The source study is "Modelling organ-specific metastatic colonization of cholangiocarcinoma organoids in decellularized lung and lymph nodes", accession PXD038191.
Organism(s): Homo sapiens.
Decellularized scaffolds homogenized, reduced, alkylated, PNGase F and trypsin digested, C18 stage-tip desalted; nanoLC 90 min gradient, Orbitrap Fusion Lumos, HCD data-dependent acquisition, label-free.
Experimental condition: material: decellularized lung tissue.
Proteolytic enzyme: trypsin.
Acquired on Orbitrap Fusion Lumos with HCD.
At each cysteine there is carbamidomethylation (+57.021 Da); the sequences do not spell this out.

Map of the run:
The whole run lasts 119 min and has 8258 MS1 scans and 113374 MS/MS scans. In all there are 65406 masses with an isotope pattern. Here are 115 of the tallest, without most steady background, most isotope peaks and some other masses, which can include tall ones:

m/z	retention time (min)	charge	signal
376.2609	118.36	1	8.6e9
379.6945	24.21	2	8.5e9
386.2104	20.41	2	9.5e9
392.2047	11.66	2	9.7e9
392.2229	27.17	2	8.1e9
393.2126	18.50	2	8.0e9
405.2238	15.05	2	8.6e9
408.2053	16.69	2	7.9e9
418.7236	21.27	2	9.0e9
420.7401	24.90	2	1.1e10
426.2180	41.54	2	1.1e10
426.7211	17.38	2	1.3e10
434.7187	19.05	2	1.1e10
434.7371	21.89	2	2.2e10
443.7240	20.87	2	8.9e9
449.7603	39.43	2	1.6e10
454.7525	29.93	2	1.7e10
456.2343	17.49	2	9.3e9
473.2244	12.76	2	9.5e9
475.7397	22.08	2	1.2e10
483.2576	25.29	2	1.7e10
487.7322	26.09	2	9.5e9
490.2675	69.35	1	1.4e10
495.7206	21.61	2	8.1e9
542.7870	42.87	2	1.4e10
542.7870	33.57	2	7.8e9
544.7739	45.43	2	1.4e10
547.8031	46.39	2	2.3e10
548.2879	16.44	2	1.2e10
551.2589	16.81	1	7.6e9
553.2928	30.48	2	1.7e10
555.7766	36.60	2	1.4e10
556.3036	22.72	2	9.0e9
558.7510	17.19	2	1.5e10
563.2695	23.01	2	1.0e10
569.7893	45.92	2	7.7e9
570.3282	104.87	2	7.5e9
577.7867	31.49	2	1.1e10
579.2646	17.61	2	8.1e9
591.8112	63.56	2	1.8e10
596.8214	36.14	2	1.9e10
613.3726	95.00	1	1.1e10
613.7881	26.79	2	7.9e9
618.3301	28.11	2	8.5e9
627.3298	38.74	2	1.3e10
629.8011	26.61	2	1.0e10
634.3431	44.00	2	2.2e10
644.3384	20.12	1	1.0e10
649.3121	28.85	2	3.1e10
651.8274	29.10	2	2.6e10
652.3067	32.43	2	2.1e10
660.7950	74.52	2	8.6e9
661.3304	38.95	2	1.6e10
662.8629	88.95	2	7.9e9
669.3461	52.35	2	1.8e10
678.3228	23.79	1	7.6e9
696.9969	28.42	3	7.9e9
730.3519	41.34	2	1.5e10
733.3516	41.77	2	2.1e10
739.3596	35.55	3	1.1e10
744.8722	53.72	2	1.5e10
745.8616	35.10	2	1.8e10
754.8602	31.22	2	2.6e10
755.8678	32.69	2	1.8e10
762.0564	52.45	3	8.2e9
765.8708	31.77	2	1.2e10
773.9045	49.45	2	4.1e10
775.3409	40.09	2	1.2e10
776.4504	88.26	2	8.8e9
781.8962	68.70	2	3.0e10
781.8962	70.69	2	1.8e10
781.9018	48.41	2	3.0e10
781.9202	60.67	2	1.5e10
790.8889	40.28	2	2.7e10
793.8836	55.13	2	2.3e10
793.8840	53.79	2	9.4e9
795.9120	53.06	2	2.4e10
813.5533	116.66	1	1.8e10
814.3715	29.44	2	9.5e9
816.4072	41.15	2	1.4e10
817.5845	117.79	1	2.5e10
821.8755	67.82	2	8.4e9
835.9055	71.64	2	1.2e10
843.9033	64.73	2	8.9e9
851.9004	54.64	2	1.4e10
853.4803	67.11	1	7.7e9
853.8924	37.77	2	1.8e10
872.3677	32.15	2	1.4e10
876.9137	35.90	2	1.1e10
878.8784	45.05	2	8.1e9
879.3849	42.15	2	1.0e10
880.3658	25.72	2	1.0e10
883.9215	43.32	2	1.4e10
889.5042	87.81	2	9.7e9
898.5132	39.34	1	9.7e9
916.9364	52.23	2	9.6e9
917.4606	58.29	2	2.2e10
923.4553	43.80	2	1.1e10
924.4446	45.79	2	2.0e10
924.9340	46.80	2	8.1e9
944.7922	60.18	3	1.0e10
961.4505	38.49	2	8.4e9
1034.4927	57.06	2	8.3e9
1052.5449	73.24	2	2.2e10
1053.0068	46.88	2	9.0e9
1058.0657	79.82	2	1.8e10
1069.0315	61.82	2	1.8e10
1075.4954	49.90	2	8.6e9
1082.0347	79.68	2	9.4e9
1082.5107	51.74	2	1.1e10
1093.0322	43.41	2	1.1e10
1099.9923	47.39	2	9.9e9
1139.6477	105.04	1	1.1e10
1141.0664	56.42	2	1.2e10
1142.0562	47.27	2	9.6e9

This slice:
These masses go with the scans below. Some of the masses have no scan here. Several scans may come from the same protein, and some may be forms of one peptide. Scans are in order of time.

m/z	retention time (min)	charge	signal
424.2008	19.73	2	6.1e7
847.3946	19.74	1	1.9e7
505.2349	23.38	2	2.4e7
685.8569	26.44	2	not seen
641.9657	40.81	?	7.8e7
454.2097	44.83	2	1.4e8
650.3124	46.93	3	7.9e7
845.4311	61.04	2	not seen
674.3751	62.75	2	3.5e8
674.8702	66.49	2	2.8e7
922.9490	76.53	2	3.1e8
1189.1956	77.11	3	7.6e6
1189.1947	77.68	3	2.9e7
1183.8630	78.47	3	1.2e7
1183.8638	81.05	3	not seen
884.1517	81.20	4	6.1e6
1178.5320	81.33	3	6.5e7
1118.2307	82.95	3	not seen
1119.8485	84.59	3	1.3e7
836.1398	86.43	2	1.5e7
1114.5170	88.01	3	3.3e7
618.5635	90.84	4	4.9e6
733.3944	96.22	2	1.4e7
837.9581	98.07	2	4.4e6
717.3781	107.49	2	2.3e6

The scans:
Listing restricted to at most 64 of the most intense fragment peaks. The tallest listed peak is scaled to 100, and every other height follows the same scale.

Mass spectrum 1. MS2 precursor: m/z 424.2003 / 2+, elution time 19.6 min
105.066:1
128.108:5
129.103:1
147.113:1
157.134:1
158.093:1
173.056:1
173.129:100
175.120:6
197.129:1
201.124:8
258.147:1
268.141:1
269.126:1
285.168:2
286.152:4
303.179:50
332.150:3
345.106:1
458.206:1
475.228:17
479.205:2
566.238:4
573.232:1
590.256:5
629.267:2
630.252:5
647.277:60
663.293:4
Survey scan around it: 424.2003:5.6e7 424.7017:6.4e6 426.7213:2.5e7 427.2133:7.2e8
Explained peaks: {"158.09": "y1-NH3", "173.06": "GD internal", "173.13": "a2", "175.12": "y1", "201.12": "b2", "258.15": "b3", "285.17": "y2-H2O", "286.15": "y2-NH3", "303.18": "y2", "345.11": "GDGD internal", "458.21": "y4-NH3", "475.23": "y4", "573.23": "y5-NH3", "590.26": "y5", "629.27": "y6-H2O", "630.25": "y6-NH3", "647.28": "y6"}
Match: SIGDGDQR (99%)
Protein: Collagen alpha-2(IV) chain (COL4A2, P08572)

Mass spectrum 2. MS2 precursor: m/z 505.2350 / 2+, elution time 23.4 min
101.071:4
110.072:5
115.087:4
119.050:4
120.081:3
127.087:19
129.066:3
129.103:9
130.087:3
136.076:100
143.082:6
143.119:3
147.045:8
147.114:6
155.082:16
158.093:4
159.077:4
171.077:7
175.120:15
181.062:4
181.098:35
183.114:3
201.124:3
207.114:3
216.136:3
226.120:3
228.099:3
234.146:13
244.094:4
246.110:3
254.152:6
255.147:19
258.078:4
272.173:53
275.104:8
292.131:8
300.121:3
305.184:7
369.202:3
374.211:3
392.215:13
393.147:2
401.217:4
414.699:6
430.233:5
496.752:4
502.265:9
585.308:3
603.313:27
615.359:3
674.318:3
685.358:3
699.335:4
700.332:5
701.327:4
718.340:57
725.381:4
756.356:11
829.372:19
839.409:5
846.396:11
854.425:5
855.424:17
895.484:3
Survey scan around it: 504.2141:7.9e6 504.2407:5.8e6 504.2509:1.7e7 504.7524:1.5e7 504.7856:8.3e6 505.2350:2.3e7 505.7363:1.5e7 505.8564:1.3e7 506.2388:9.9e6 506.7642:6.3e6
Explained peaks: {"101.07": "imm(Q)", "136.08": "imm(Y)", "158.09": "y1-NH3", "175.12": "y1", "244.09": "QD internal", "255.15": "y2-NH3", "272.17": "y2", "275.10": "b2-NH3", "292.13": "b2", "401.22": "y3", "414.70": "y7-H2O 2+", "502.27": "y4", "585.31": "y5-H2O", "603.31": "y5", "700.33": "y6-H2O", "718.34": "y6", "829.37": "y7-NH3", "846.40": "y7"}
Match: YQDTTEPR (99%)
Protein: Collagen alpha-5(VI) chain (COL6A5, A8TX70)

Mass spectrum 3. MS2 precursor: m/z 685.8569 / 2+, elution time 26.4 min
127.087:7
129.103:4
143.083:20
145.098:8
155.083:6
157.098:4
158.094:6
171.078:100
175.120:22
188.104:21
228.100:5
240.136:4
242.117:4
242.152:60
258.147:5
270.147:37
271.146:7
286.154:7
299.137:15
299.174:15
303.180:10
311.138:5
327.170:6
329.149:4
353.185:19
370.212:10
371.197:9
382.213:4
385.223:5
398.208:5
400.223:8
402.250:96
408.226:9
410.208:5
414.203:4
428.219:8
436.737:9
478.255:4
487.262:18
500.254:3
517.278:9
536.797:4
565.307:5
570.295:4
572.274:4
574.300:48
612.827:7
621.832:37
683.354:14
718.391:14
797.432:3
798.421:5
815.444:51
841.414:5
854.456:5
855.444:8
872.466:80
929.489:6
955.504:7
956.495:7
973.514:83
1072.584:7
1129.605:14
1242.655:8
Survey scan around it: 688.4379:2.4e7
Explained peaks: {"129.10": "GV-CO internal", "143.08": "P[Oxidation]G-CO internal", "157.10": "GV internal", "158.09": "y1-NH3", "171.08": "P[Oxidation]G internal", "175.12": "y1", "240.14": "GVT-H2O internal", "242.12": "b3", "242.15": "P[Oxidation]K internal", "258.15": "GVT internal", "270.15": "P[Oxidation]GV internal", "286.15": "y3-NH3", "299.14": "b4", "299.17": "GP[Oxidation]K internal", "303.18": "y3", "329.15": "GDVG internal", "370.21": "a5", "371.20": "P[Oxidation]GVT internal", "385.22": "y4-NH3", "398.21": "b5", "400.22": "TGP[Oxidation]K internal", "402.25": "y4", "408.23": "y8 2+", "414.20": "P[Oxidation]KGD internal", "428.22": "y9-NH3 2+", "436.74": "y9 2+", "478.26": "y10-H2O 2+", "487.26": "y10 2+", "500.25": "y5-NH3", "517.28": "y5", "536.80": "y11 2+", "565.31": "y12 2+", "570.30": "P[Oxidation]KGDVG internal", "574.30": "y6", "612.83": "y13-H2O 2+", "621.83": "y13 2+", "797.43": "y8-H2O", "798.42": "y8-NH3", "815.44": "y8", "854.46": "y9-H2O", "855.44": "y9-NH3", "872.47": "y9", "955.50": "y10-H2O", "956.50": "y10-NH3", "973.51": "y10", "1072.58": "y11", "1129.61": "y12", "1242.66": "y13"}
Match: GAP[Oxidation]GVTGP[Oxidation]KGDVGAR (75%)
Protein: Collagen alpha-2(IV) chain (COL4A2, P08572), if the peptide is right

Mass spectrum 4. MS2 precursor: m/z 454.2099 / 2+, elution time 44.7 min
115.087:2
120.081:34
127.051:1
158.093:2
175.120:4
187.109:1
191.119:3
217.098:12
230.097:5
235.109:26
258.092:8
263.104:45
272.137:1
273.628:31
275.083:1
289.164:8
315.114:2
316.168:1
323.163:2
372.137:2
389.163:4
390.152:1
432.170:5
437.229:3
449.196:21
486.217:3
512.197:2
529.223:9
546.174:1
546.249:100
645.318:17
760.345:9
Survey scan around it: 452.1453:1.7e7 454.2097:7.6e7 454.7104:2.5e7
Explained peaks: {"120.08": "imm(F)", "158.09": "y1-NH3", "175.12": "y1", "230.10": "PC-CO internal", "235.11": "a2", "258.09": "PC internal", "263.10": "b2", "272.14": "y3-NH3", "273.63": "y5 2+", "275.08": "CGG internal", "289.16": "y3", "315.11": "PCG internal", "323.16": "y6 2+", "372.14": "PCGG internal", "432.17": "y4-NH3", "449.20": "y4", "529.22": "y5-NH3", "546.25": "y5", "645.32": "y6", "760.35": "y7"}
Match: FDVPCGGR (99%)
Protein: Collagen alpha-2(IV) chain (COL4A2, P08572)

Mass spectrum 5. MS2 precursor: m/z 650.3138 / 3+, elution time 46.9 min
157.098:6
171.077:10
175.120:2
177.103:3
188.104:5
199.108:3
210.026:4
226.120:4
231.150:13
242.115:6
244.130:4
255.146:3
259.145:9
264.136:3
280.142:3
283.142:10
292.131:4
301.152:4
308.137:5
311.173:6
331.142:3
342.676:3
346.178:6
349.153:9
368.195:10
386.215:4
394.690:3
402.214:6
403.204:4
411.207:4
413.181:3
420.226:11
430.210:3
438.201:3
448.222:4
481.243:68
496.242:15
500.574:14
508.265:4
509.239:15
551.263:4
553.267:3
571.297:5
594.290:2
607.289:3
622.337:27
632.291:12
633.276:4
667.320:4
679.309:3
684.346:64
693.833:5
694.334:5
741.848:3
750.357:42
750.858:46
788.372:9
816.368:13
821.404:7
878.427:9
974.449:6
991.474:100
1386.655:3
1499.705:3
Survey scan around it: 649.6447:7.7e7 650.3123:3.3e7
Explained peaks: {"157.10": "b2", "171.08": "P[Oxidation]G internal", "175.12": "y1", "226.12": "b3-H2O", "244.13": "b3", "255.15": "y2-NH3", "283.14": "b4-H2O", "292.13": "SGF internal", "301.15": "b4", "308.14": "P[Oxidation]GH internal", "342.68": "y7 2+", "386.22": "y4", "411.21": "y8 2+", "413.18": "P[Oxidation]GQGG internal", "420.23": "a5", "430.21": "b5-H2O", "448.22": "b5", "496.24": "y10 2+", "571.30": "y6", "667.32": "y7-NH3", "684.35": "y7", "693.83": "y15-H2O 2+", "694.33": "y15-H2O 2+ isotope", "821.40": "y8", "878.43": "y9", "974.45": "y10-NH3", "991.47": "y10", "1386.66": "y15-H2O"}
Match: GVSGFPGADGIP[Oxidation]GHP[Oxidation]GQGGPR (90%)
Protein: Collagen alpha-2(IV) chain (COL4A2, P08572)

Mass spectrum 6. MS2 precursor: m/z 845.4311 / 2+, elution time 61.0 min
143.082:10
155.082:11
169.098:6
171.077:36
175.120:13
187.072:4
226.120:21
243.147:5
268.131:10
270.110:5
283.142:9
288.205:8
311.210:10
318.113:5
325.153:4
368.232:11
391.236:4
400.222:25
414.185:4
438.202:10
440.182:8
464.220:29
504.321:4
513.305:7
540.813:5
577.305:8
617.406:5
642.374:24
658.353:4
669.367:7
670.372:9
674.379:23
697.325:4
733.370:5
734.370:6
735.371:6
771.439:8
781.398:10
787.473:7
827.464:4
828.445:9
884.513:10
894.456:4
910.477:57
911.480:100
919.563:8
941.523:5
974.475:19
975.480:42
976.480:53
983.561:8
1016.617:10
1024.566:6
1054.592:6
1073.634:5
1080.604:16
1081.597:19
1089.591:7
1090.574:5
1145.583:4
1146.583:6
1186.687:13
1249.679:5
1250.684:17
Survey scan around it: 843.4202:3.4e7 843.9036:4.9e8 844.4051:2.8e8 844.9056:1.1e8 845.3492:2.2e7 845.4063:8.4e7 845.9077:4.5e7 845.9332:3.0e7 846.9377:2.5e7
Explained peaks: {"400.22": "y4-CH4SO", "440.18": "b5", "464.22": "y4", "513.31": "y5-CH4SO", "540.81": "y10 2+", "577.31": "y5", "642.37": "y13-CH4SO 2+", "674.38": "y13 2+", "919.56": "y9-CH4SO", "983.56": "y9", "1016.62": "y10-CH4SO", "1073.63": "y11-CH4SO", "1080.60": "y10", "1186.69": "y12-CH4SO", "1250.68": "y12"}
Match: GDP[Oxidation]GPP[Oxidation]GPPPVILP[Oxidation]GM[Oxidation]K (40%)
Protein: Collagen alpha-2(IV) chain (COL4A2, P08572), if the peptide is right

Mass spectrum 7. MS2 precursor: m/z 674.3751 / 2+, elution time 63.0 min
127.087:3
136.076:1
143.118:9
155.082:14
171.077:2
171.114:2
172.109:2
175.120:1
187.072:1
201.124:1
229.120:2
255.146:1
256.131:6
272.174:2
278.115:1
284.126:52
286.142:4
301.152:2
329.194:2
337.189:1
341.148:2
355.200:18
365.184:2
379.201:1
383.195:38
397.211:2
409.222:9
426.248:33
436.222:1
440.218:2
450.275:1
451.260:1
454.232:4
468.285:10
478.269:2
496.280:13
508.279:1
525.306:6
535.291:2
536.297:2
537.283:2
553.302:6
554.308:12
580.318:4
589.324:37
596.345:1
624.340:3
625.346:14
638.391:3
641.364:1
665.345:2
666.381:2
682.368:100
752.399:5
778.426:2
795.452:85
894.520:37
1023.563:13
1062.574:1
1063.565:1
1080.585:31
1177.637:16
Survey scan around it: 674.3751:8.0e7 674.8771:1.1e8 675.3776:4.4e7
Explained peaks: {"127.09": "PG-CO internal", "143.12": "a2", "155.08": "PG internal", "171.11": "b2", "175.12": "y1", "187.07": "GE internal", "201.12": "EV-CO internal", "229.12": "EV internal", "255.15": "y2-NH3", "272.17": "y2", "284.13": "PGE internal", "286.14": "GEV internal", "329.19": "y3", "383.20": "PGEV internal", "397.21": "LPGE internal", "409.22": "y4-NH3", "426.25": "y4", "436.22": "b5-H2O", "454.23": "b5", "496.28": "PGEVL internal", "525.31": "a6", "535.29": "b6-H2O", "537.28": "y5-NH3", "553.30": "b6", "554.31": "y5", "580.32": "y12-H2O 2+", "589.32": "y12 2+", "625.35": "y6", "638.39": "a7", "665.35": "y7-NH3", "666.38": "b7", "682.37": "y7", "778.43": "y8-NH3", "795.45": "y8", "894.52": "y9", "1023.56": "y10", "1062.57": "y11-H2O", "1063.57": "y11-NH3", "1080.59": "y11", "1177.64": "y12"}
Match: GLPGEVLGAQPGPR (99%)
Protein: Collagen alpha-2(IV) chain (COL4A2, P08572)

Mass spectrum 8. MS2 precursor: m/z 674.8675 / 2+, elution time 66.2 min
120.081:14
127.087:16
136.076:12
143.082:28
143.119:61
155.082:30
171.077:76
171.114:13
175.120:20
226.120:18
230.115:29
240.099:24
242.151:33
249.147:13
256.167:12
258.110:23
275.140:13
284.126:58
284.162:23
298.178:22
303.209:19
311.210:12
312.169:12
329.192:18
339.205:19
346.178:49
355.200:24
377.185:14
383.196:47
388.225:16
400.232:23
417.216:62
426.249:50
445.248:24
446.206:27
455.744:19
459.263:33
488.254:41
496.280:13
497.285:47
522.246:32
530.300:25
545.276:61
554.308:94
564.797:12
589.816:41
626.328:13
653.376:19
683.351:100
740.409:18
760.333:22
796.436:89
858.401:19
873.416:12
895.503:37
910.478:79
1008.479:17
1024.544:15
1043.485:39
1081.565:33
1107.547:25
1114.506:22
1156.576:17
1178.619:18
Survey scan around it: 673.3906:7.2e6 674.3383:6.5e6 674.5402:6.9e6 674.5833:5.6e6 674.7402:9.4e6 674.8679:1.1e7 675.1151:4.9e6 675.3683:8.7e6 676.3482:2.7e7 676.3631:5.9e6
Relative to scan 7, this peptide measures about 0.98 Da heavier. Recurring here: scan 7's b2, y1, y3 and y4. Shifted by that mass: that scan's y6 to 626.33, y7 to 683.35, y8 to 796.44, y9 to 895.50, y10 to 1024.54.
Explained peaks: {"143.12": "a2", "171.11": "b2", "175.12": "y1", "242.15": "LGA internal", "258.11": "GAQ[Deamidated] internal", "284.13": "PGE internal", "312.17": "y3-NH3", "329.19": "y3", "383.20": "PGEV internal", "426.25": "y4", "496.28": "PGEVL internal", "589.82": "y12 2+", "626.33": "y6", "683.35": "y7", "796.44": "y8", "895.50": "y9", "1024.54": "y10", "1081.57": "y11", "1178.62": "y12"}
Match: GLPGEVLGAQ[Deamidated]PGPR (70%)
Protein: Collagen alpha-2(IV) chain (COL4A2, P08572), if the peptide is right

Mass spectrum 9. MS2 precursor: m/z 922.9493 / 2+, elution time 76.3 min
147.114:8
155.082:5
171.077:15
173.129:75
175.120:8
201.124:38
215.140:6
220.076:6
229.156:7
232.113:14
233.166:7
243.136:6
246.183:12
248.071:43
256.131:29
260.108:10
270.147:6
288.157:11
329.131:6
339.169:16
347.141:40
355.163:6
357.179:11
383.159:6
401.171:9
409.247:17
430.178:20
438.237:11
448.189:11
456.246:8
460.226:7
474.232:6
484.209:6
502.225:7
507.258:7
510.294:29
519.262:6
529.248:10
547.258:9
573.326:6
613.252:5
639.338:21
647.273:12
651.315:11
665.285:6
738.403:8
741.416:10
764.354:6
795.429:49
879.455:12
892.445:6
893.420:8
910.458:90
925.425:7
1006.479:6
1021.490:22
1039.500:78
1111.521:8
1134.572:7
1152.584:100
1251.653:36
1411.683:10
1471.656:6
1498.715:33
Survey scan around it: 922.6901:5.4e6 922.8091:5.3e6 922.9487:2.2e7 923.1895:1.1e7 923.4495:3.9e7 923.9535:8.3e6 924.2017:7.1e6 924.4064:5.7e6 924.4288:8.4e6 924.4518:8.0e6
Explained peaks: {"175.12": "y1", "233.17": "a2", "547.26": "y9-H2O 2+", "925.43": "y7", "1006.48": "y8-H2O", "1111.52": "y9", "1471.66": "y13"}
Match: FLLDSSASVSHYEFSR (35%)
Protein: von Willebrand factor A domain-containing protein 1 (VWA1, Q6PCB0), if the peptide is right

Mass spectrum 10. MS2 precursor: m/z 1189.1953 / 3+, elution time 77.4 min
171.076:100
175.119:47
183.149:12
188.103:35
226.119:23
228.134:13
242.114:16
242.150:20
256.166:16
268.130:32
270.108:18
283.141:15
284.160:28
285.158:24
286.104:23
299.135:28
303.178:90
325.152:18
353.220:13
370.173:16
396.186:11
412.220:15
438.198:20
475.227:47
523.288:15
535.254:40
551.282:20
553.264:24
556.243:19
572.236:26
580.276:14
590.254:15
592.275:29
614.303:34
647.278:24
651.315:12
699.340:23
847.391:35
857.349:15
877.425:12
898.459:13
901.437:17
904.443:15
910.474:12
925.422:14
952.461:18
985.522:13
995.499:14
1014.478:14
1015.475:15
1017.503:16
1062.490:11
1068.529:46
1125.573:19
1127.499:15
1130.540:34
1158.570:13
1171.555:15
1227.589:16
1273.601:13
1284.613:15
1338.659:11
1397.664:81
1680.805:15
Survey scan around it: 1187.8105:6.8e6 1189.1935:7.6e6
Explained peaks: {"175.12": "y1", "242.11": "P[Oxidation]GA internal", "268.13": "P[Oxidation]GP internal", "270.11": "PGD internal", "284.16": "P[Oxidation]GL internal", "286.10": "b3", "303.18": "y2", "325.15": "GPP[Oxidation]G internal", "370.17": "P[Oxidation]GAQ internal", "438.20": "P[Oxidation]GPP[Oxidation]G internal", "475.23": "y4", "551.28": "P[Oxidation]GLP[Oxidation]GP internal", "553.26": "PGDP[Oxidation]GL internal", "572.24": "y5-H2O", "590.25": "y5", "614.30": "y12 2+", "647.28": "y6", "699.34": "y14 2+", "847.39": "y8", "1017.50": "y10", "1130.54": "y11", "1227.59": "y12", "1284.61": "y13", "1397.66": "y14", "1680.81": "y17"}
Match: GDP[Oxidation]GFP[Oxidation]GAQGEP[Oxidation]GSQGEPGDP[Oxidation]GLP[Oxidation]GPP[Oxidation]GLSIGDGDQR (10%) / GDP[Oxidation]GFP[Oxidation]GAQGEPGSQGEP[Oxidation]GDP[Oxidation]GLP[Oxidation]GPP[Oxidation]GLSIGDGDQR (10%) / GDP[Oxidation]GFPGAQGEP[Oxidation]GSQGEP[Oxidation]GDP[Oxidation]GLP[Oxidation]GPP[Oxidation]GLSIGDGDQR (10%) / GDPGFP[Oxidation]GAQGEP[Oxidation]GSQGEP[Oxidation]GDP[Oxidation]GLP[Oxidation]GPP[Oxidation]GLSIGDGDQR (5%)
Positional isomers that this scan does not fully resolve.
Protein: Collagen alpha-2(IV) chain (COL4A2, P08572), if the peptide is right

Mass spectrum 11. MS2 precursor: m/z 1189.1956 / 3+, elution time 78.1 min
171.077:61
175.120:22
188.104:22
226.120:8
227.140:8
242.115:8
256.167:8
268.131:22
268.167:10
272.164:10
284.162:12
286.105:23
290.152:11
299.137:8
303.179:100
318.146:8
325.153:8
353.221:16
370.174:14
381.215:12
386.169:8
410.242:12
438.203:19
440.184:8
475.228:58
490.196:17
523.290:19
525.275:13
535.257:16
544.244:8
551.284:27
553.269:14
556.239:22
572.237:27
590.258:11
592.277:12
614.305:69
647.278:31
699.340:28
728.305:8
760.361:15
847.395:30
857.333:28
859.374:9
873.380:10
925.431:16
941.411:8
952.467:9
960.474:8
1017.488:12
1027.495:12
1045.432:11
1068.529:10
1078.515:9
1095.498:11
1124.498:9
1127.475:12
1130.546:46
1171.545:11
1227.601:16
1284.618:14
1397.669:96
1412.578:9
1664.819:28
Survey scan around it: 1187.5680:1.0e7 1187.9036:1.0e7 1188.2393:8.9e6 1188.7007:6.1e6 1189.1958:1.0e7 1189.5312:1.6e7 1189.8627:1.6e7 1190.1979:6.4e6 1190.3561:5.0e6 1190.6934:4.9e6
Compared with scan 1, this peptide measures about 2718.18 Da heavier. Recurring here: that scan's y1, y2, y4, y5 and y6.
Explained peaks: {"171.08": "P[Oxidation]G internal", "175.12": "y1", "227.14": "LP[Oxidation] internal", "242.12": "P[Oxidation]GA internal", "268.13": "P[Oxidation]GP internal", "268.17": "PGL internal", "284.16": "GLP[Oxidation] internal", "286.11": "b3", "303.18": "y2", "318.15": "P[Oxidation]GF internal", "325.15": "GPP[Oxidation]G internal", "370.17": "P[Oxidation]GAQ internal", "381.22": "PGLP[Oxidation] internal", "386.17": "AQGE internal", "438.20": "P[Oxidation]GPP[Oxidation]G internal", "475.23": "y4", "490.20": "b5", "551.28": "P[Oxidation]GPP[Oxidation]GL internal", "556.24": "P[Oxidation]GAQGE internal", "572.24": "P[Oxidation]GSQGE internal", "590.26": "y5", "614.31": "y12 2+", "647.28": "y6", "699.34": "y14 2+", "760.36": "y7", "847.40": "y8", "960.47": "y9", "1045.43": "b11", "1130.55": "y11", "1227.60": "y12", "1284.62": "y13", "1397.67": "y14", "1412.58": "b15-H2O", "1664.82": "y17"}
Match: GDP[Oxidation]GFP[Oxidation]GAQGEP[Oxidation]GSQGEP[Oxidation]GDPGLP[Oxidation]GPP[Oxidation]GLSIGDGDQR (60%) / GDP[Oxidation]GFP[Oxidation]GAQGEP[Oxidation]GSQGEPGDP[Oxidation]GLP[Oxidation]GPP[Oxidation]GLSIGDGDQR (10%)
Positional isomers that this scan does not fully resolve.
Protein: Collagen alpha-2(IV) chain (COL4A2, P08572), if the peptide is right

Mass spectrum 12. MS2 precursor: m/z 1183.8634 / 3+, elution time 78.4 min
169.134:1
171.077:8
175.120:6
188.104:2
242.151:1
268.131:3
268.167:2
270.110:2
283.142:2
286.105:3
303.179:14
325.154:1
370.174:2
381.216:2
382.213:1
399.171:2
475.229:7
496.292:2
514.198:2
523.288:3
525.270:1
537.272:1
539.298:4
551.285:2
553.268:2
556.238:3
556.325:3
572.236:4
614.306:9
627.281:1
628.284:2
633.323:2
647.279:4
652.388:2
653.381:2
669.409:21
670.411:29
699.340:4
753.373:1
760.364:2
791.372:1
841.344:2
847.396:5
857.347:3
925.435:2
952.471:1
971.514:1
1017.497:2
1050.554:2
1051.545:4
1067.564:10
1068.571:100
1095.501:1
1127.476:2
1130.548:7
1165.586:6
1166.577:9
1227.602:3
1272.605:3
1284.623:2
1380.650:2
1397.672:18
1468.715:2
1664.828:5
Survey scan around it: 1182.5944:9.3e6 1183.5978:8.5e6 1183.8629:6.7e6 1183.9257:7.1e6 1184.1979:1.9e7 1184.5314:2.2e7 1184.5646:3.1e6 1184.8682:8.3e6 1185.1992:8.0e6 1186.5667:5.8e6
Explained peaks: {"175.12": "y1", "268.13": "P[Oxidation]GP internal", "268.17": "PGL internal", "270.11": "PGD internal", "286.11": "b3", "303.18": "y2", "325.15": "GPP[Oxidation]G internal", "370.17": "P[Oxidation]GAQ internal", "381.22": "PGLP[Oxidation] internal", "475.23": "y4", "537.27": "PGDPGL internal", "551.29": "P[Oxidation]GPP[Oxidation]GL internal", "556.24": "P[Oxidation]GAQGE internal", "572.24": "P[Oxidation]GSQGE internal", "614.31": "y12 2+", "647.28": "y6", "699.34": "y14 2+", "760.36": "y7", "841.34": "b9-H2O", "847.40": "y8", "1017.50": "y10", "1130.55": "y11", "1227.60": "y12", "1284.62": "y13", "1380.65": "y14-NH3", "1397.67": "y14", "1664.83": "y17"}
Match: GDP[Oxidation]GFP[Oxidation]GAQGEP[Oxidation]GSQGEPGDPGLP[Oxidation]GPP[Oxidation]GLSIGDGDQR (15%) / GDP[Oxidation]GFP[Oxidation]GAQGEPGSQGEP[Oxidation]GDPGLP[Oxidation]GPP[Oxidation]GLSIGDGDQR (15%)
Positional isomers that this scan does not fully resolve.
Protein: Collagen alpha-2(IV) chain (COL4A2, P08572), if the peptide is right

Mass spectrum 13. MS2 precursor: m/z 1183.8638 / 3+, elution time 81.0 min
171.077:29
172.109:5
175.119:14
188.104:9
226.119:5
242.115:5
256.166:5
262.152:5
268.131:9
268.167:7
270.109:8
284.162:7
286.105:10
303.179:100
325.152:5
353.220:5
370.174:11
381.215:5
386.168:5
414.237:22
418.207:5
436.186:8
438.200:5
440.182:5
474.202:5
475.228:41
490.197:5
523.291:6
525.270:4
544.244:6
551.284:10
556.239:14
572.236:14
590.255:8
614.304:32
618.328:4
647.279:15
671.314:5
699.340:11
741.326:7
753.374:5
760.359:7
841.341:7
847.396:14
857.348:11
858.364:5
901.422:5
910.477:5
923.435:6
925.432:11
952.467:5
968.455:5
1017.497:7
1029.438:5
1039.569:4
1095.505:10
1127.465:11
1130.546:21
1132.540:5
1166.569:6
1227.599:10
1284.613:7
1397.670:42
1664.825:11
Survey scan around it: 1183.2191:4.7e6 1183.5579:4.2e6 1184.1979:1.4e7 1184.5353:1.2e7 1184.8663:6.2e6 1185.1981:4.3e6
Explained peaks: {"171.08": "P[Oxidation]G internal", "175.12": "y1", "226.12": "PGA internal", "268.13": "P[Oxidation]GP internal", "268.17": "PGL internal", "270.11": "GDP internal", "284.16": "GLP[Oxidation] internal", "286.11": "b3", "303.18": "y2", "325.15": "GPP[Oxidation]G internal", "381.22": "PGLP[Oxidation] internal", "386.17": "AQGE internal", "418.21": "y3", "438.20": "P[Oxidation]GPP[Oxidation]G internal", "440.18": "P[Oxidation]GDPG internal", "475.23": "y4", "490.20": "b5", "551.28": "P[Oxidation]GPP[Oxidation]GL internal", "572.24": "P[Oxidation]GSQGE internal", "590.26": "y5", "614.30": "y12 2+", "647.28": "y6", "699.34": "y14 2+", "760.36": "y7", "847.40": "y8", "1017.50": "y10", "1029.44": "b11", "1130.55": "y11", "1132.54": "y23 2+", "1227.60": "y12", "1284.61": "y13", "1397.67": "y14", "1664.83": "y17"}
Match: GDP[Oxidation]GFPGAQGEP[Oxidation]GSQGEP[Oxidation]GDPGLP[Oxidation]GPP[Oxidation]GLSIGDGDQR (25%) / GDPGFP[Oxidation]GAQGEP[Oxidation]GSQGEP[Oxidation]GDPGLP[Oxidation]GPP[Oxidation]GLSIGDGDQR (20%) / GDP[Oxidation]GFP[Oxidation]GAQGEPGSQGEP[Oxidation]GDPGLP[Oxidation]GPP[Oxidation]GLSIGDGDQR (5%)
Positional isomers that this scan does not fully resolve.
Protein: Collagen alpha-2(IV) chain (COL4A2, P08572), if the peptide is right

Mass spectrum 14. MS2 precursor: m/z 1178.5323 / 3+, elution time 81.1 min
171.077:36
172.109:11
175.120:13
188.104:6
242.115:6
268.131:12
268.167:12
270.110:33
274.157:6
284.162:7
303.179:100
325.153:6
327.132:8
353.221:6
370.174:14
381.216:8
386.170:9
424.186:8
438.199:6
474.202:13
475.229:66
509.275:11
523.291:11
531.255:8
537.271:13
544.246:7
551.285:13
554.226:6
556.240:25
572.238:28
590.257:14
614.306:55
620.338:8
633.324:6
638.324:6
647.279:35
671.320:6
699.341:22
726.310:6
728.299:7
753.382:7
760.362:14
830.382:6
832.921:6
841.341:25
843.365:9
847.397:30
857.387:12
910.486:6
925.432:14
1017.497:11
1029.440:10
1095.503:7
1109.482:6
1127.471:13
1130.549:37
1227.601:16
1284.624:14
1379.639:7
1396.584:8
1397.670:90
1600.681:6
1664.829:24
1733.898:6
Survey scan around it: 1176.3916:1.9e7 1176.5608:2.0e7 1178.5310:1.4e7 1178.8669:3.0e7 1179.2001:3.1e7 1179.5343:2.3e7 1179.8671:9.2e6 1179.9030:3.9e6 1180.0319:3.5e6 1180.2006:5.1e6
Relative to scan 1, this peptide measures about 2686.19 Da heavier. The peaks in common include scan 1's y1, y2, y4, y5 and y6.
Explained peaks: {"171.08": "P[Oxidation]G internal", "175.12": "y1", "242.12": "a3", "268.13": "P[Oxidation]GP internal", "268.17": "PGL internal", "270.11": "b3", "284.16": "GLP[Oxidation] internal", "303.18": "y2", "325.15": "GPP[Oxidation]G internal", "327.13": "b4", "370.17": "P[Oxidation]GAQ internal", "381.22": "PGLP[Oxidation] internal", "386.17": "AQGE internal", "424.19": "PGDPG internal", "438.20": "P[Oxidation]GPP[Oxidation]G internal", "474.20": "b5", "475.23": "y4", "537.27": "PGDPGL internal", "551.29": "P[Oxidation]GPP[Oxidation]GL internal", "556.24": "P[Oxidation]GAQGE internal", "572.24": "P[Oxidation]GSQGE internal", "590.26": "y5", "614.31": "y12 2+", "647.28": "y6", "699.34": "y14 2+", "760.36": "y7", "832.92": "y17 2+", "843.37": "b9", "847.40": "y8", "1017.50": "y10", "1029.44": "b11", "1130.55": "y11", "1227.60": "y12", "1284.62": "y13", "1396.58": "b15-H2O", "1397.67": "y14", "1664.83": "y17"}
Match: GDPGFP[Oxidation]GAQGEP[Oxidation]GSQGEPGDPGLP[Oxidation]GPP[Oxidation]GLSIGDGDQR (60%) / GDPGFP[Oxidation]GAQGEPGSQGEP[Oxidation]GDPGLP[Oxidation]GPP[Oxidation]GLSIGDGDQR (5%)
Positional isomers that this scan does not fully resolve.
Protein: Collagen alpha-2(IV) chain (COL4A2, P08572), if the peptide is right

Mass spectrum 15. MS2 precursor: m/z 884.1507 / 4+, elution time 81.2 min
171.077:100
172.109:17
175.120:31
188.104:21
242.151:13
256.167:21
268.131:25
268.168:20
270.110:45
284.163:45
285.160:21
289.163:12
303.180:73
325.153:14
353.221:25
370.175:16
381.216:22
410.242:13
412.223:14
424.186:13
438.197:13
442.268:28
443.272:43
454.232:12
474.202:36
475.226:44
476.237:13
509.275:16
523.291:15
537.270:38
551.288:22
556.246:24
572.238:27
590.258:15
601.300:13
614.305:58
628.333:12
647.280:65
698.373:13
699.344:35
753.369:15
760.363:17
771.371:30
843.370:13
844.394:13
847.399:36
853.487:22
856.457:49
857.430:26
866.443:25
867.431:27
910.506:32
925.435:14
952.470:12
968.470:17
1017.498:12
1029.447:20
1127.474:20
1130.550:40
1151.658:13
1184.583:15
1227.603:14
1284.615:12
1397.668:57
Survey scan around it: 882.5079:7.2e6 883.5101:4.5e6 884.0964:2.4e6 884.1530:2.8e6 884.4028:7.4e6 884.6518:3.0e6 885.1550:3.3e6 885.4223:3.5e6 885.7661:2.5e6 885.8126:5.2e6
Explained peaks: {"175.12": "y1", "268.13": "P[Oxidation]GP internal", "270.11": "b3", "284.16": "P[Oxidation]GL internal", "303.18": "y2", "325.15": "GPP[Oxidation]G internal", "370.18": "P[Oxidation]GAQ internal", "381.22": "LP[Oxidation]GP internal", "454.23": "P[Oxidation]GLP[Oxidation]G internal", "474.20": "b5", "475.23": "y4", "551.29": "P[Oxidation]GLP[Oxidation]GP internal", "572.24": "y5-H2O", "590.26": "y5", "614.31": "y12 2+", "647.28": "y6", "699.34": "y14 2+", "760.36": "y7", "843.37": "b9", "847.40": "y8", "1017.50": "y10", "1029.45": "b11", "1130.55": "y11", "1227.60": "y12", "1284.62": "y13", "1397.67": "y14"}
Match: GDPGFP[Oxidation]GAQGEPGSQGEPGDP[Oxidation]GLP[Oxidation]GPP[Oxidation]GLSIGDGDQR (10%) / GDPGFP[Oxidation]GAQGEP[Oxidation]GSQGEPGDPGLP[Oxidation]GPP[Oxidation]GLSIGDGDQR (10%) / GDPGFP[Oxidation]GAQGEPGSQGEP[Oxidation]GDPGLP[Oxidation]GPP[Oxidation]GLSIGDGDQR (10%)
Positional isomers that this scan does not fully resolve.
Protein: Collagen alpha-2(IV) chain (COL4A2, P08572), if the peptide is right

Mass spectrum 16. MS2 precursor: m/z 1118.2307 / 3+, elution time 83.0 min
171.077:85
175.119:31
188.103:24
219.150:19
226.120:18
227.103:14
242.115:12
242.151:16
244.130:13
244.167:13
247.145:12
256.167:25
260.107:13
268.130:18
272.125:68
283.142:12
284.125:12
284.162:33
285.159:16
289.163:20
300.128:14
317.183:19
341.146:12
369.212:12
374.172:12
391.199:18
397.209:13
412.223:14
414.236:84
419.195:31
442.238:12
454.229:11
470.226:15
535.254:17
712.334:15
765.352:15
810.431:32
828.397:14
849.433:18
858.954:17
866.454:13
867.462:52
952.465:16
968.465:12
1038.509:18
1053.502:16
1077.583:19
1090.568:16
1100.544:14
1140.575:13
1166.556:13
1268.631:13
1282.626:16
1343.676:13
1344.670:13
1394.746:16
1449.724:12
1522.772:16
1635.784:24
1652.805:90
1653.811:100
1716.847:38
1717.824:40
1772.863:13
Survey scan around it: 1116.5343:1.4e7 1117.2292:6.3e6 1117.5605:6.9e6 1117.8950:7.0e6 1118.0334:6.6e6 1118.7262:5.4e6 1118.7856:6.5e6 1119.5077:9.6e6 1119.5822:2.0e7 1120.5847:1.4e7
Explained peaks: {"175.12": "y1", "284.13": "b3", "341.15": "b4", "454.23": "b5", "1449.72": "y29 2+", "1635.78": "y16", "1716.85": "b18"}
Match: GEPGLPGDLGPVGQTGQRGRQGDSGIPGYGQMGR selected as M+1 (50%)
Protein: Collagen alpha-5(VI) chain (COL6A5, A8TX70), if the peptide is right

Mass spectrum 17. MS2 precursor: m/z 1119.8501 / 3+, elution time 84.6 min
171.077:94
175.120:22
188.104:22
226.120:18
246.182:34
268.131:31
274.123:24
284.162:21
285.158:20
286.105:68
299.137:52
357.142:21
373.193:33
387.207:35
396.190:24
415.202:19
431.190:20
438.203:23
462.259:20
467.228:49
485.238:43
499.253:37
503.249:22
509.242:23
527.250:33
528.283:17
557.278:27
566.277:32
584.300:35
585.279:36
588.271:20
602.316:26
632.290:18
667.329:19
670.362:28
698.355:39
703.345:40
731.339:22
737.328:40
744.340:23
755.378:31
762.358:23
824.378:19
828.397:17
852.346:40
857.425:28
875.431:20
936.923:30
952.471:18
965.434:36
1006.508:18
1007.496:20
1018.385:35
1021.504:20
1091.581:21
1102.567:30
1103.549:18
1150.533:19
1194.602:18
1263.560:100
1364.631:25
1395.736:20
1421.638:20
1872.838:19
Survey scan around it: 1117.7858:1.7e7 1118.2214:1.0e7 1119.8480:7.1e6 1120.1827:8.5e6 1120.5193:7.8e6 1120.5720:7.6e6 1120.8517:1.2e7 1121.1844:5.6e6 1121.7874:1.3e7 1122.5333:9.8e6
Explained peaks: {"226.12": "GPA internal", "246.18": "y2", "268.13": "P[Oxidation]GP internal", "284.16": "GLP[Oxidation] internal", "286.11": "P[Oxidation]GD internal", "299.14": "P[Oxidation]GQ internal", "357.14": "P[Oxidation]GDA internal", "396.19": "P[Oxidation]GPAG internal", "415.20": "PP[Oxidation]GF internal", "438.20": "P[Oxidation]GPP[Oxidation]G internal", "462.26": "y4", "509.24": "P[Oxidation]P[Oxidation]GPAG internal", "527.25": "P[Oxidation]GQID internal", "528.28": "PP[Oxidation]GFL internal", "632.29": "y11 2+", "703.35": "a8", "731.34": "b8", "852.35": "y7", "936.92": "y18 2+", "965.43": "y8", "1150.53": "b13-H2O", "1263.56": "y11", "1421.64": "y13", "1872.84": "y18"}
Match: GFP[Oxidation]GDAGLP[Oxidation]GPP[Oxidation]GFLGP[Oxidation]P[Oxidation]GPAGTP[Oxidation]GQIDCDTDVK (15%) / GFP[Oxidation]GDAGLP[Oxidation]GPP[Oxidation]GFLGPP[Oxidation]GP[Oxidation]AGTP[Oxidation]GQIDCDTDVK (15%)
Positional isomers that this scan does not fully resolve.
Protein: Collagen alpha-2(IV) chain (COL4A2, P08572), if the peptide is right

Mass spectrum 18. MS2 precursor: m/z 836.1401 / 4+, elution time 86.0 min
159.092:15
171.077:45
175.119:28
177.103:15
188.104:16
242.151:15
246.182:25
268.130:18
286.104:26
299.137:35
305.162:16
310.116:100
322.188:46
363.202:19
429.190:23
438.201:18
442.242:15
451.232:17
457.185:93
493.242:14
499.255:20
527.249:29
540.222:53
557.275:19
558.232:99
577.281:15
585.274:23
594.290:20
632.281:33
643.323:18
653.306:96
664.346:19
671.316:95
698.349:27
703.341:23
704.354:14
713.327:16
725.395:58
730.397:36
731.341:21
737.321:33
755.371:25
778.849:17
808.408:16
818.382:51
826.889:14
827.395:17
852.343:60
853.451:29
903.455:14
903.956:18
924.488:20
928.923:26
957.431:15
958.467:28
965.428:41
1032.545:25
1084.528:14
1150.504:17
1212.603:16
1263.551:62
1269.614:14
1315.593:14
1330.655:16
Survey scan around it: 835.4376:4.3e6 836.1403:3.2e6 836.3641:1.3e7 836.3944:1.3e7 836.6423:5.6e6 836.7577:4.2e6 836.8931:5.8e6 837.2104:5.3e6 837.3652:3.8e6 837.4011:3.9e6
Explained peaks: {"177.10": "a2", "242.15": "AGL internal", "246.18": "y2", "268.13": "P[Oxidation]GP internal", "286.10": "P[Oxidation]GD internal", "299.14": "P[Oxidation]GQ internal", "438.20": "P[Oxidation]GPP[Oxidation]G internal", "493.24": "PP[Oxidation]GPAG internal", "527.25": "P[Oxidation]GQID internal", "577.28": "y5", "632.28": "y11 2+", "703.34": "a8", "713.33": "b8-H2O", "731.34": "b8", "737.32": "y6", "852.34": "y7", "928.92": "y18 2+", "957.43": "y19 2+", "965.43": "y8", "1150.50": "y10", "1263.55": "y11", "1315.59": "b14"}
Match: GFP[Oxidation]GDAGLP[Oxidation]GPP[Oxidation]GFLGPP[Oxidation]GPAGTP[Oxidation]GQIDCDTDVK (30%)
Protein: Collagen alpha-2(IV) chain (COL4A2, P08572), if the peptide is right

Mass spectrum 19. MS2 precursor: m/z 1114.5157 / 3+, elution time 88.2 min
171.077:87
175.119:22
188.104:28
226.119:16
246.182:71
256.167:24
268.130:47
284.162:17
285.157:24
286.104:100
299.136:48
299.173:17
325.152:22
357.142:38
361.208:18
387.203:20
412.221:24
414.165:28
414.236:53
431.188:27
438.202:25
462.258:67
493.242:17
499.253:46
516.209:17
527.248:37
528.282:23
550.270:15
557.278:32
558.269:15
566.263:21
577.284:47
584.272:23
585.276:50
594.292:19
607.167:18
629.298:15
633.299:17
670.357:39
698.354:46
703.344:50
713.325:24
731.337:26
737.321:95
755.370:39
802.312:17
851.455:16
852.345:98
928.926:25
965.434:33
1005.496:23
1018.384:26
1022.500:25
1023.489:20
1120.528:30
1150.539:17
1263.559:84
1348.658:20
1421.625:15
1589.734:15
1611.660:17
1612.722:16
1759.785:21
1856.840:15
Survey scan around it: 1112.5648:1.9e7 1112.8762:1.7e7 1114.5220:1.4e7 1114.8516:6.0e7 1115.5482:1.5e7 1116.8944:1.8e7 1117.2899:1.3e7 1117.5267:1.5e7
Explained peaks: {"226.12": "GPA internal", "246.18": "y2", "268.13": "P[Oxidation]GP internal", "284.16": "GLP[Oxidation] internal", "286.10": "P[Oxidation]GD internal", "299.14": "P[Oxidation]GQ internal", "299.17": "GQI internal", "325.15": "GPP[Oxidation]G internal", "357.14": "P[Oxidation]GDA internal", "361.21": "y3", "412.22": "P[Oxidation]GQI internal", "414.17": "P[Oxidation]GDAG internal", "438.20": "P[Oxidation]GPP[Oxidation]G internal", "462.26": "y4", "493.24": "PP[Oxidation]GPAG internal", "527.25": "P[Oxidation]GQID internal", "528.28": "PP[Oxidation]GFL internal", "577.28": "y5", "703.34": "a8", "713.33": "b8-H2O", "731.34": "b8", "737.32": "y6", "852.35": "y7", "928.93": "y18 2+", "965.43": "y8", "1263.56": "y11", "1421.63": "y13", "1589.73": "y15", "1759.79": "y17", "1856.84": "y18"}
Match: GFP[Oxidation]GDAGLP[Oxidation]GPP[Oxidation]GFLGPP[Oxidation]GPAGTP[Oxidation]GQIDCDTDVK (30%)
Protein: Collagen alpha-2(IV) chain (COL4A2, P08572), if the peptide is right

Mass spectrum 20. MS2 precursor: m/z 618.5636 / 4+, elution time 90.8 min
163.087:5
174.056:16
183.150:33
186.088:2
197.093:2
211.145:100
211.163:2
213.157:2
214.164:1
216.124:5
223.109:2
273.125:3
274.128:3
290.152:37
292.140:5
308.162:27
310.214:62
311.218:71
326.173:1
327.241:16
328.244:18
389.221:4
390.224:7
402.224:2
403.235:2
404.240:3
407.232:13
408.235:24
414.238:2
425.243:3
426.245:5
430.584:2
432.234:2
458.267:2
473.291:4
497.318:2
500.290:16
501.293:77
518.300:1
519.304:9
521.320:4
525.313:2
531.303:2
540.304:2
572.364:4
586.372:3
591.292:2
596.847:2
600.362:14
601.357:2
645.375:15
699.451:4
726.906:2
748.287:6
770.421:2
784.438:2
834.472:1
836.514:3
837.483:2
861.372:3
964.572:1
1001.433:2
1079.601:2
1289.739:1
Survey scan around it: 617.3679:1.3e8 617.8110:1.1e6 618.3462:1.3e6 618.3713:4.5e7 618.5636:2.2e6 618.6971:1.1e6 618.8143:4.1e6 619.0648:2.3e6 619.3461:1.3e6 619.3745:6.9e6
Explained peaks: {"430.58": "y11 3+", "531.30": "y9-H2O 2+", "540.30": "y9 2+", "586.37": "y5", "596.85": "y10 2+", "645.38": "y11 2+", "699.45": "y6", "726.91": "y12 2+", "748.29": "b6", "770.42": "y13 2+", "836.51": "y7", "861.37": "b7", "964.57": "y8", "1001.43": "b9-H2O", "1079.60": "y9", "1289.74": "y11"}
Match: KDDMEELASYPLDQHLIQLGR (90%)
Protein: Collagen alpha-5(VI) chain (COL6A5, A8TX70)

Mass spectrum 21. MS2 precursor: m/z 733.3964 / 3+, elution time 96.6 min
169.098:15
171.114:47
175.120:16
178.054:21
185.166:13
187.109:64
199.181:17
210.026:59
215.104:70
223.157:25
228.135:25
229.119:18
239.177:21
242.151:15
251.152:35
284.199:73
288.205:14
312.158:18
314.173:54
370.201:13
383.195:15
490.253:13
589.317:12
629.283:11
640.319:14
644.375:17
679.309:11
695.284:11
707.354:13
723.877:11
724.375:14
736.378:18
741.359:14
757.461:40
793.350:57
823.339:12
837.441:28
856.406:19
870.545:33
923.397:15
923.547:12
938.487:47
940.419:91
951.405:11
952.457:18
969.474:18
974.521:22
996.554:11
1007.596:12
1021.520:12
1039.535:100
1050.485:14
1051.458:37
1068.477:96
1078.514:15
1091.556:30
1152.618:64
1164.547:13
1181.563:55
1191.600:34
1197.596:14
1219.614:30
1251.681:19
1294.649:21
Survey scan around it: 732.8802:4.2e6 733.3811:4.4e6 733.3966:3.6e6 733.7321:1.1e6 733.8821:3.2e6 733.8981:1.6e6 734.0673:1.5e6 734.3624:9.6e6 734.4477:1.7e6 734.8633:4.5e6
Explained peaks: {"175.12": "y1", "223.16": "a2", "251.15": "b2", "288.21": "y2", "370.20": "b3-H2O", "644.38": "y5", "757.46": "y6", "870.55": "y7", "974.52": "y16 2+", "1007.60": "y8"}
Match: HLHFVDVDDLHIIVQELR (90%)
Protein: von Willebrand factor A domain-containing protein 1 (VWA1, Q6PCB0)

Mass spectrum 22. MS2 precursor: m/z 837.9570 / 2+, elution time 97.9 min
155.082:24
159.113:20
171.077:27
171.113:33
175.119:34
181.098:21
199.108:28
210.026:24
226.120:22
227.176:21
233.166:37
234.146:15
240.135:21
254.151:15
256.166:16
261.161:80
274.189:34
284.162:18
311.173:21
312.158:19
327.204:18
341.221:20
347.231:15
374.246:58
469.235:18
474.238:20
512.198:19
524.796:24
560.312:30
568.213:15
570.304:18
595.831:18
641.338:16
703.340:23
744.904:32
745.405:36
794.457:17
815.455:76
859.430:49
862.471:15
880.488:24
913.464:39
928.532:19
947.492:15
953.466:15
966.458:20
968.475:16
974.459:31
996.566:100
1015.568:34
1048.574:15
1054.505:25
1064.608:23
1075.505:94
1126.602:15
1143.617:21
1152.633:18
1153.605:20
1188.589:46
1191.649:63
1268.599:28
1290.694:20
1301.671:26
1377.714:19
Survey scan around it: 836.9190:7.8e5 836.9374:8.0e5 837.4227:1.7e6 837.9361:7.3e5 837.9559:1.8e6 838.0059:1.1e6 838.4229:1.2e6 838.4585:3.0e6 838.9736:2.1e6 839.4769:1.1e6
Explained peaks: {"175.12": "y1", "233.17": "a2", "261.16": "b2", "274.19": "y2", "374.25": "b3", "703.34": "y6", "859.43": "y8", "974.46": "y9", "1075.51": "y10", "1188.59": "y11", "1301.67": "y12"}
Match: FLILITDGVAQDDVR (99%)
Protein: Collagen alpha-5(VI) chain (COL6A5, A8TX70)

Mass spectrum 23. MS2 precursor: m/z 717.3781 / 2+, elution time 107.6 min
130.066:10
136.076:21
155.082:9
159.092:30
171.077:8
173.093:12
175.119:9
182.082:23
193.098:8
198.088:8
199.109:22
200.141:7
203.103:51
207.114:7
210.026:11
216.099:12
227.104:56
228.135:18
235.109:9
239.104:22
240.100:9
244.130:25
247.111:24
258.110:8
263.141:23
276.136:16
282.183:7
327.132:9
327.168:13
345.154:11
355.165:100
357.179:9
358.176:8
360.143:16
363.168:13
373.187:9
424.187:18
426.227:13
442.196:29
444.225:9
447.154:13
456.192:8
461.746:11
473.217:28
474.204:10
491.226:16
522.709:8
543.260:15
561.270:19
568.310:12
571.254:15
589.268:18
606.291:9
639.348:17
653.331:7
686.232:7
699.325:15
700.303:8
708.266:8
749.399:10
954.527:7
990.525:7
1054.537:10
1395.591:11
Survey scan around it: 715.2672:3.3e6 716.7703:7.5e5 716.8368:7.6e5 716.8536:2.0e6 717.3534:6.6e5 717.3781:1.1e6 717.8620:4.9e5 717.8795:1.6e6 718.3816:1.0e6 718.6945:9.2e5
Explained peaks: {"136.08": "imm(Y)", "159.09": "imm(W)", "182.08": "y1", "239.10": "y2", "373.19": "b3", "444.23": "b4", "990.53": "y11"}
Match: VSWAPALGSAAALGY (70%)
Protein: von Willebrand factor A domain-containing protein 1 (VWA1, Q6PCB0), if the peptide is right

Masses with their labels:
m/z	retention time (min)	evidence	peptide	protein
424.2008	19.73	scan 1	SIGDGDQR	COL4A2
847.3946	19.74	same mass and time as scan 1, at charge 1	SIGDGDQR	COL4A2
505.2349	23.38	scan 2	YQDTTEPR	COL6A5
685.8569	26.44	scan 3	GAP[Oxidation]GVTGP[Oxidation]KGDVGAR (uncertain)	COL4A2, if the peptide is right
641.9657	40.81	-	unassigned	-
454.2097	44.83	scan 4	FDVPCGGR	COL4A2
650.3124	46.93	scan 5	GVSGFPGADGIP[Oxidation]GHP[Oxidation]GQGGPR	COL4A2
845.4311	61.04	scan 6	GDP[Oxidation]GPP[Oxidation]GPPPVILP[Oxidation]GM[Oxidation]K (only a guess)	COL4A2, if the peptide is right
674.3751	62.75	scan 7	GLPGEVLGAQPGPR	COL4A2
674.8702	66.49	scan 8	GLPGEVLGAQ[Deamidated]PGPR (uncertain)	COL4A2, if the peptide is right
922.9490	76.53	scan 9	FLLDSSASVSHYEFSR (only a guess)	VWA1, if the peptide is right
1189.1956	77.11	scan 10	GDP[Oxidation]GFP[Oxidation]GAQGEP[Oxidation]GSQGEPGDP[Oxidation]GLP[Oxidation]GPP[Oxidation]GLSIGDGDQR (only a guess)	COL4A2, if the peptide is right
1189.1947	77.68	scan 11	GDP[Oxidation]GFP[Oxidation]GAQGEP[Oxidation]GSQGEP[Oxidation]GDPGLP[Oxidation]GPP[Oxidation]GLSIGDGDQR (uncertain)	COL4A2, if the peptide is right
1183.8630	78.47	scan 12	GDP[Oxidation]GFP[Oxidation]GAQGEP[Oxidation]GSQGEPGDPGLP[Oxidation]GPP[Oxidation]GLSIGDGDQR (only a guess)	COL4A2, if the peptide is right
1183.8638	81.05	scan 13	GDP[Oxidation]GFPGAQGEP[Oxidation]GSQGEP[Oxidation]GDPGLP[Oxidation]GPP[Oxidation]GLSIGDGDQR (only a guess)	COL4A2, if the peptide is right
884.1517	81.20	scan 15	GDPGFP[Oxidation]GAQGEPGSQGEPGDP[Oxidation]GLP[Oxidation]GPP[Oxidation]GLSIGDGDQR (only a guess)	COL4A2, if the peptide is right
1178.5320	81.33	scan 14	GDPGFP[Oxidation]GAQGEP[Oxidation]GSQGEPGDPGLP[Oxidation]GPP[Oxidation]GLSIGDGDQR (uncertain)	COL4A2, if the peptide is right
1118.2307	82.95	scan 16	GEPGLPGDLGPVGQTGQRGRQGDSGIPGYGQMGR selected as M+1 (only a guess)	COL6A5, if the peptide is right
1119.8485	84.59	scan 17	GFP[Oxidation]GDAGLP[Oxidation]GPP[Oxidation]GFLGP[Oxidation]P[Oxidation]GPAGTP[Oxidation]GQIDCDTDVK (only a guess)	COL4A2, if the peptide is right
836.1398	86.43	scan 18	GFP[Oxidation]GDAGLP[Oxidation]GPP[Oxidation]GFLGPP[Oxidation]GPAGTP[Oxidation]GQIDCDTDVK (only a guess)	COL4A2, if the peptide is right
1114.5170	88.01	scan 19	GFP[Oxidation]GDAGLP[Oxidation]GPP[Oxidation]GFLGPP[Oxidation]GPAGTP[Oxidation]GQIDCDTDVK (only a guess)	COL4A2, if the peptide is right
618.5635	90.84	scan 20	KDDMEELASYPLDQHLIQLGR	COL6A5
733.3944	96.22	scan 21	HLHFVDVDDLHIIVQELR	VWA1
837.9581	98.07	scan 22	FLILITDGVAQDDVR	COL6A5
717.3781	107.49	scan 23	VSWAPALGSAAALGY (uncertain)	VWA1, if the peptide is right

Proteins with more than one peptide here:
- Scans 1, 4, 5 and 7: 4 peptides of Collagen alpha-2(IV) chain (COL4A2, P08572). These scans cover residues 38-45, 109-129, 392-399 and 771-784 of its 1712 residues. Scans 3, 6, 8, 10, 11, 12, 13, 14, 15, 17, 18 and 19 may belong here too.
- Scans 2, 20 and 22: 3 peptides of Collagen alpha-5(VI) chain (COL6A5, A8TX70). These scans cover residues 731-745, 1834-1841 and 2121-2141 of its 2615 residues. Scan 16 may belong here too.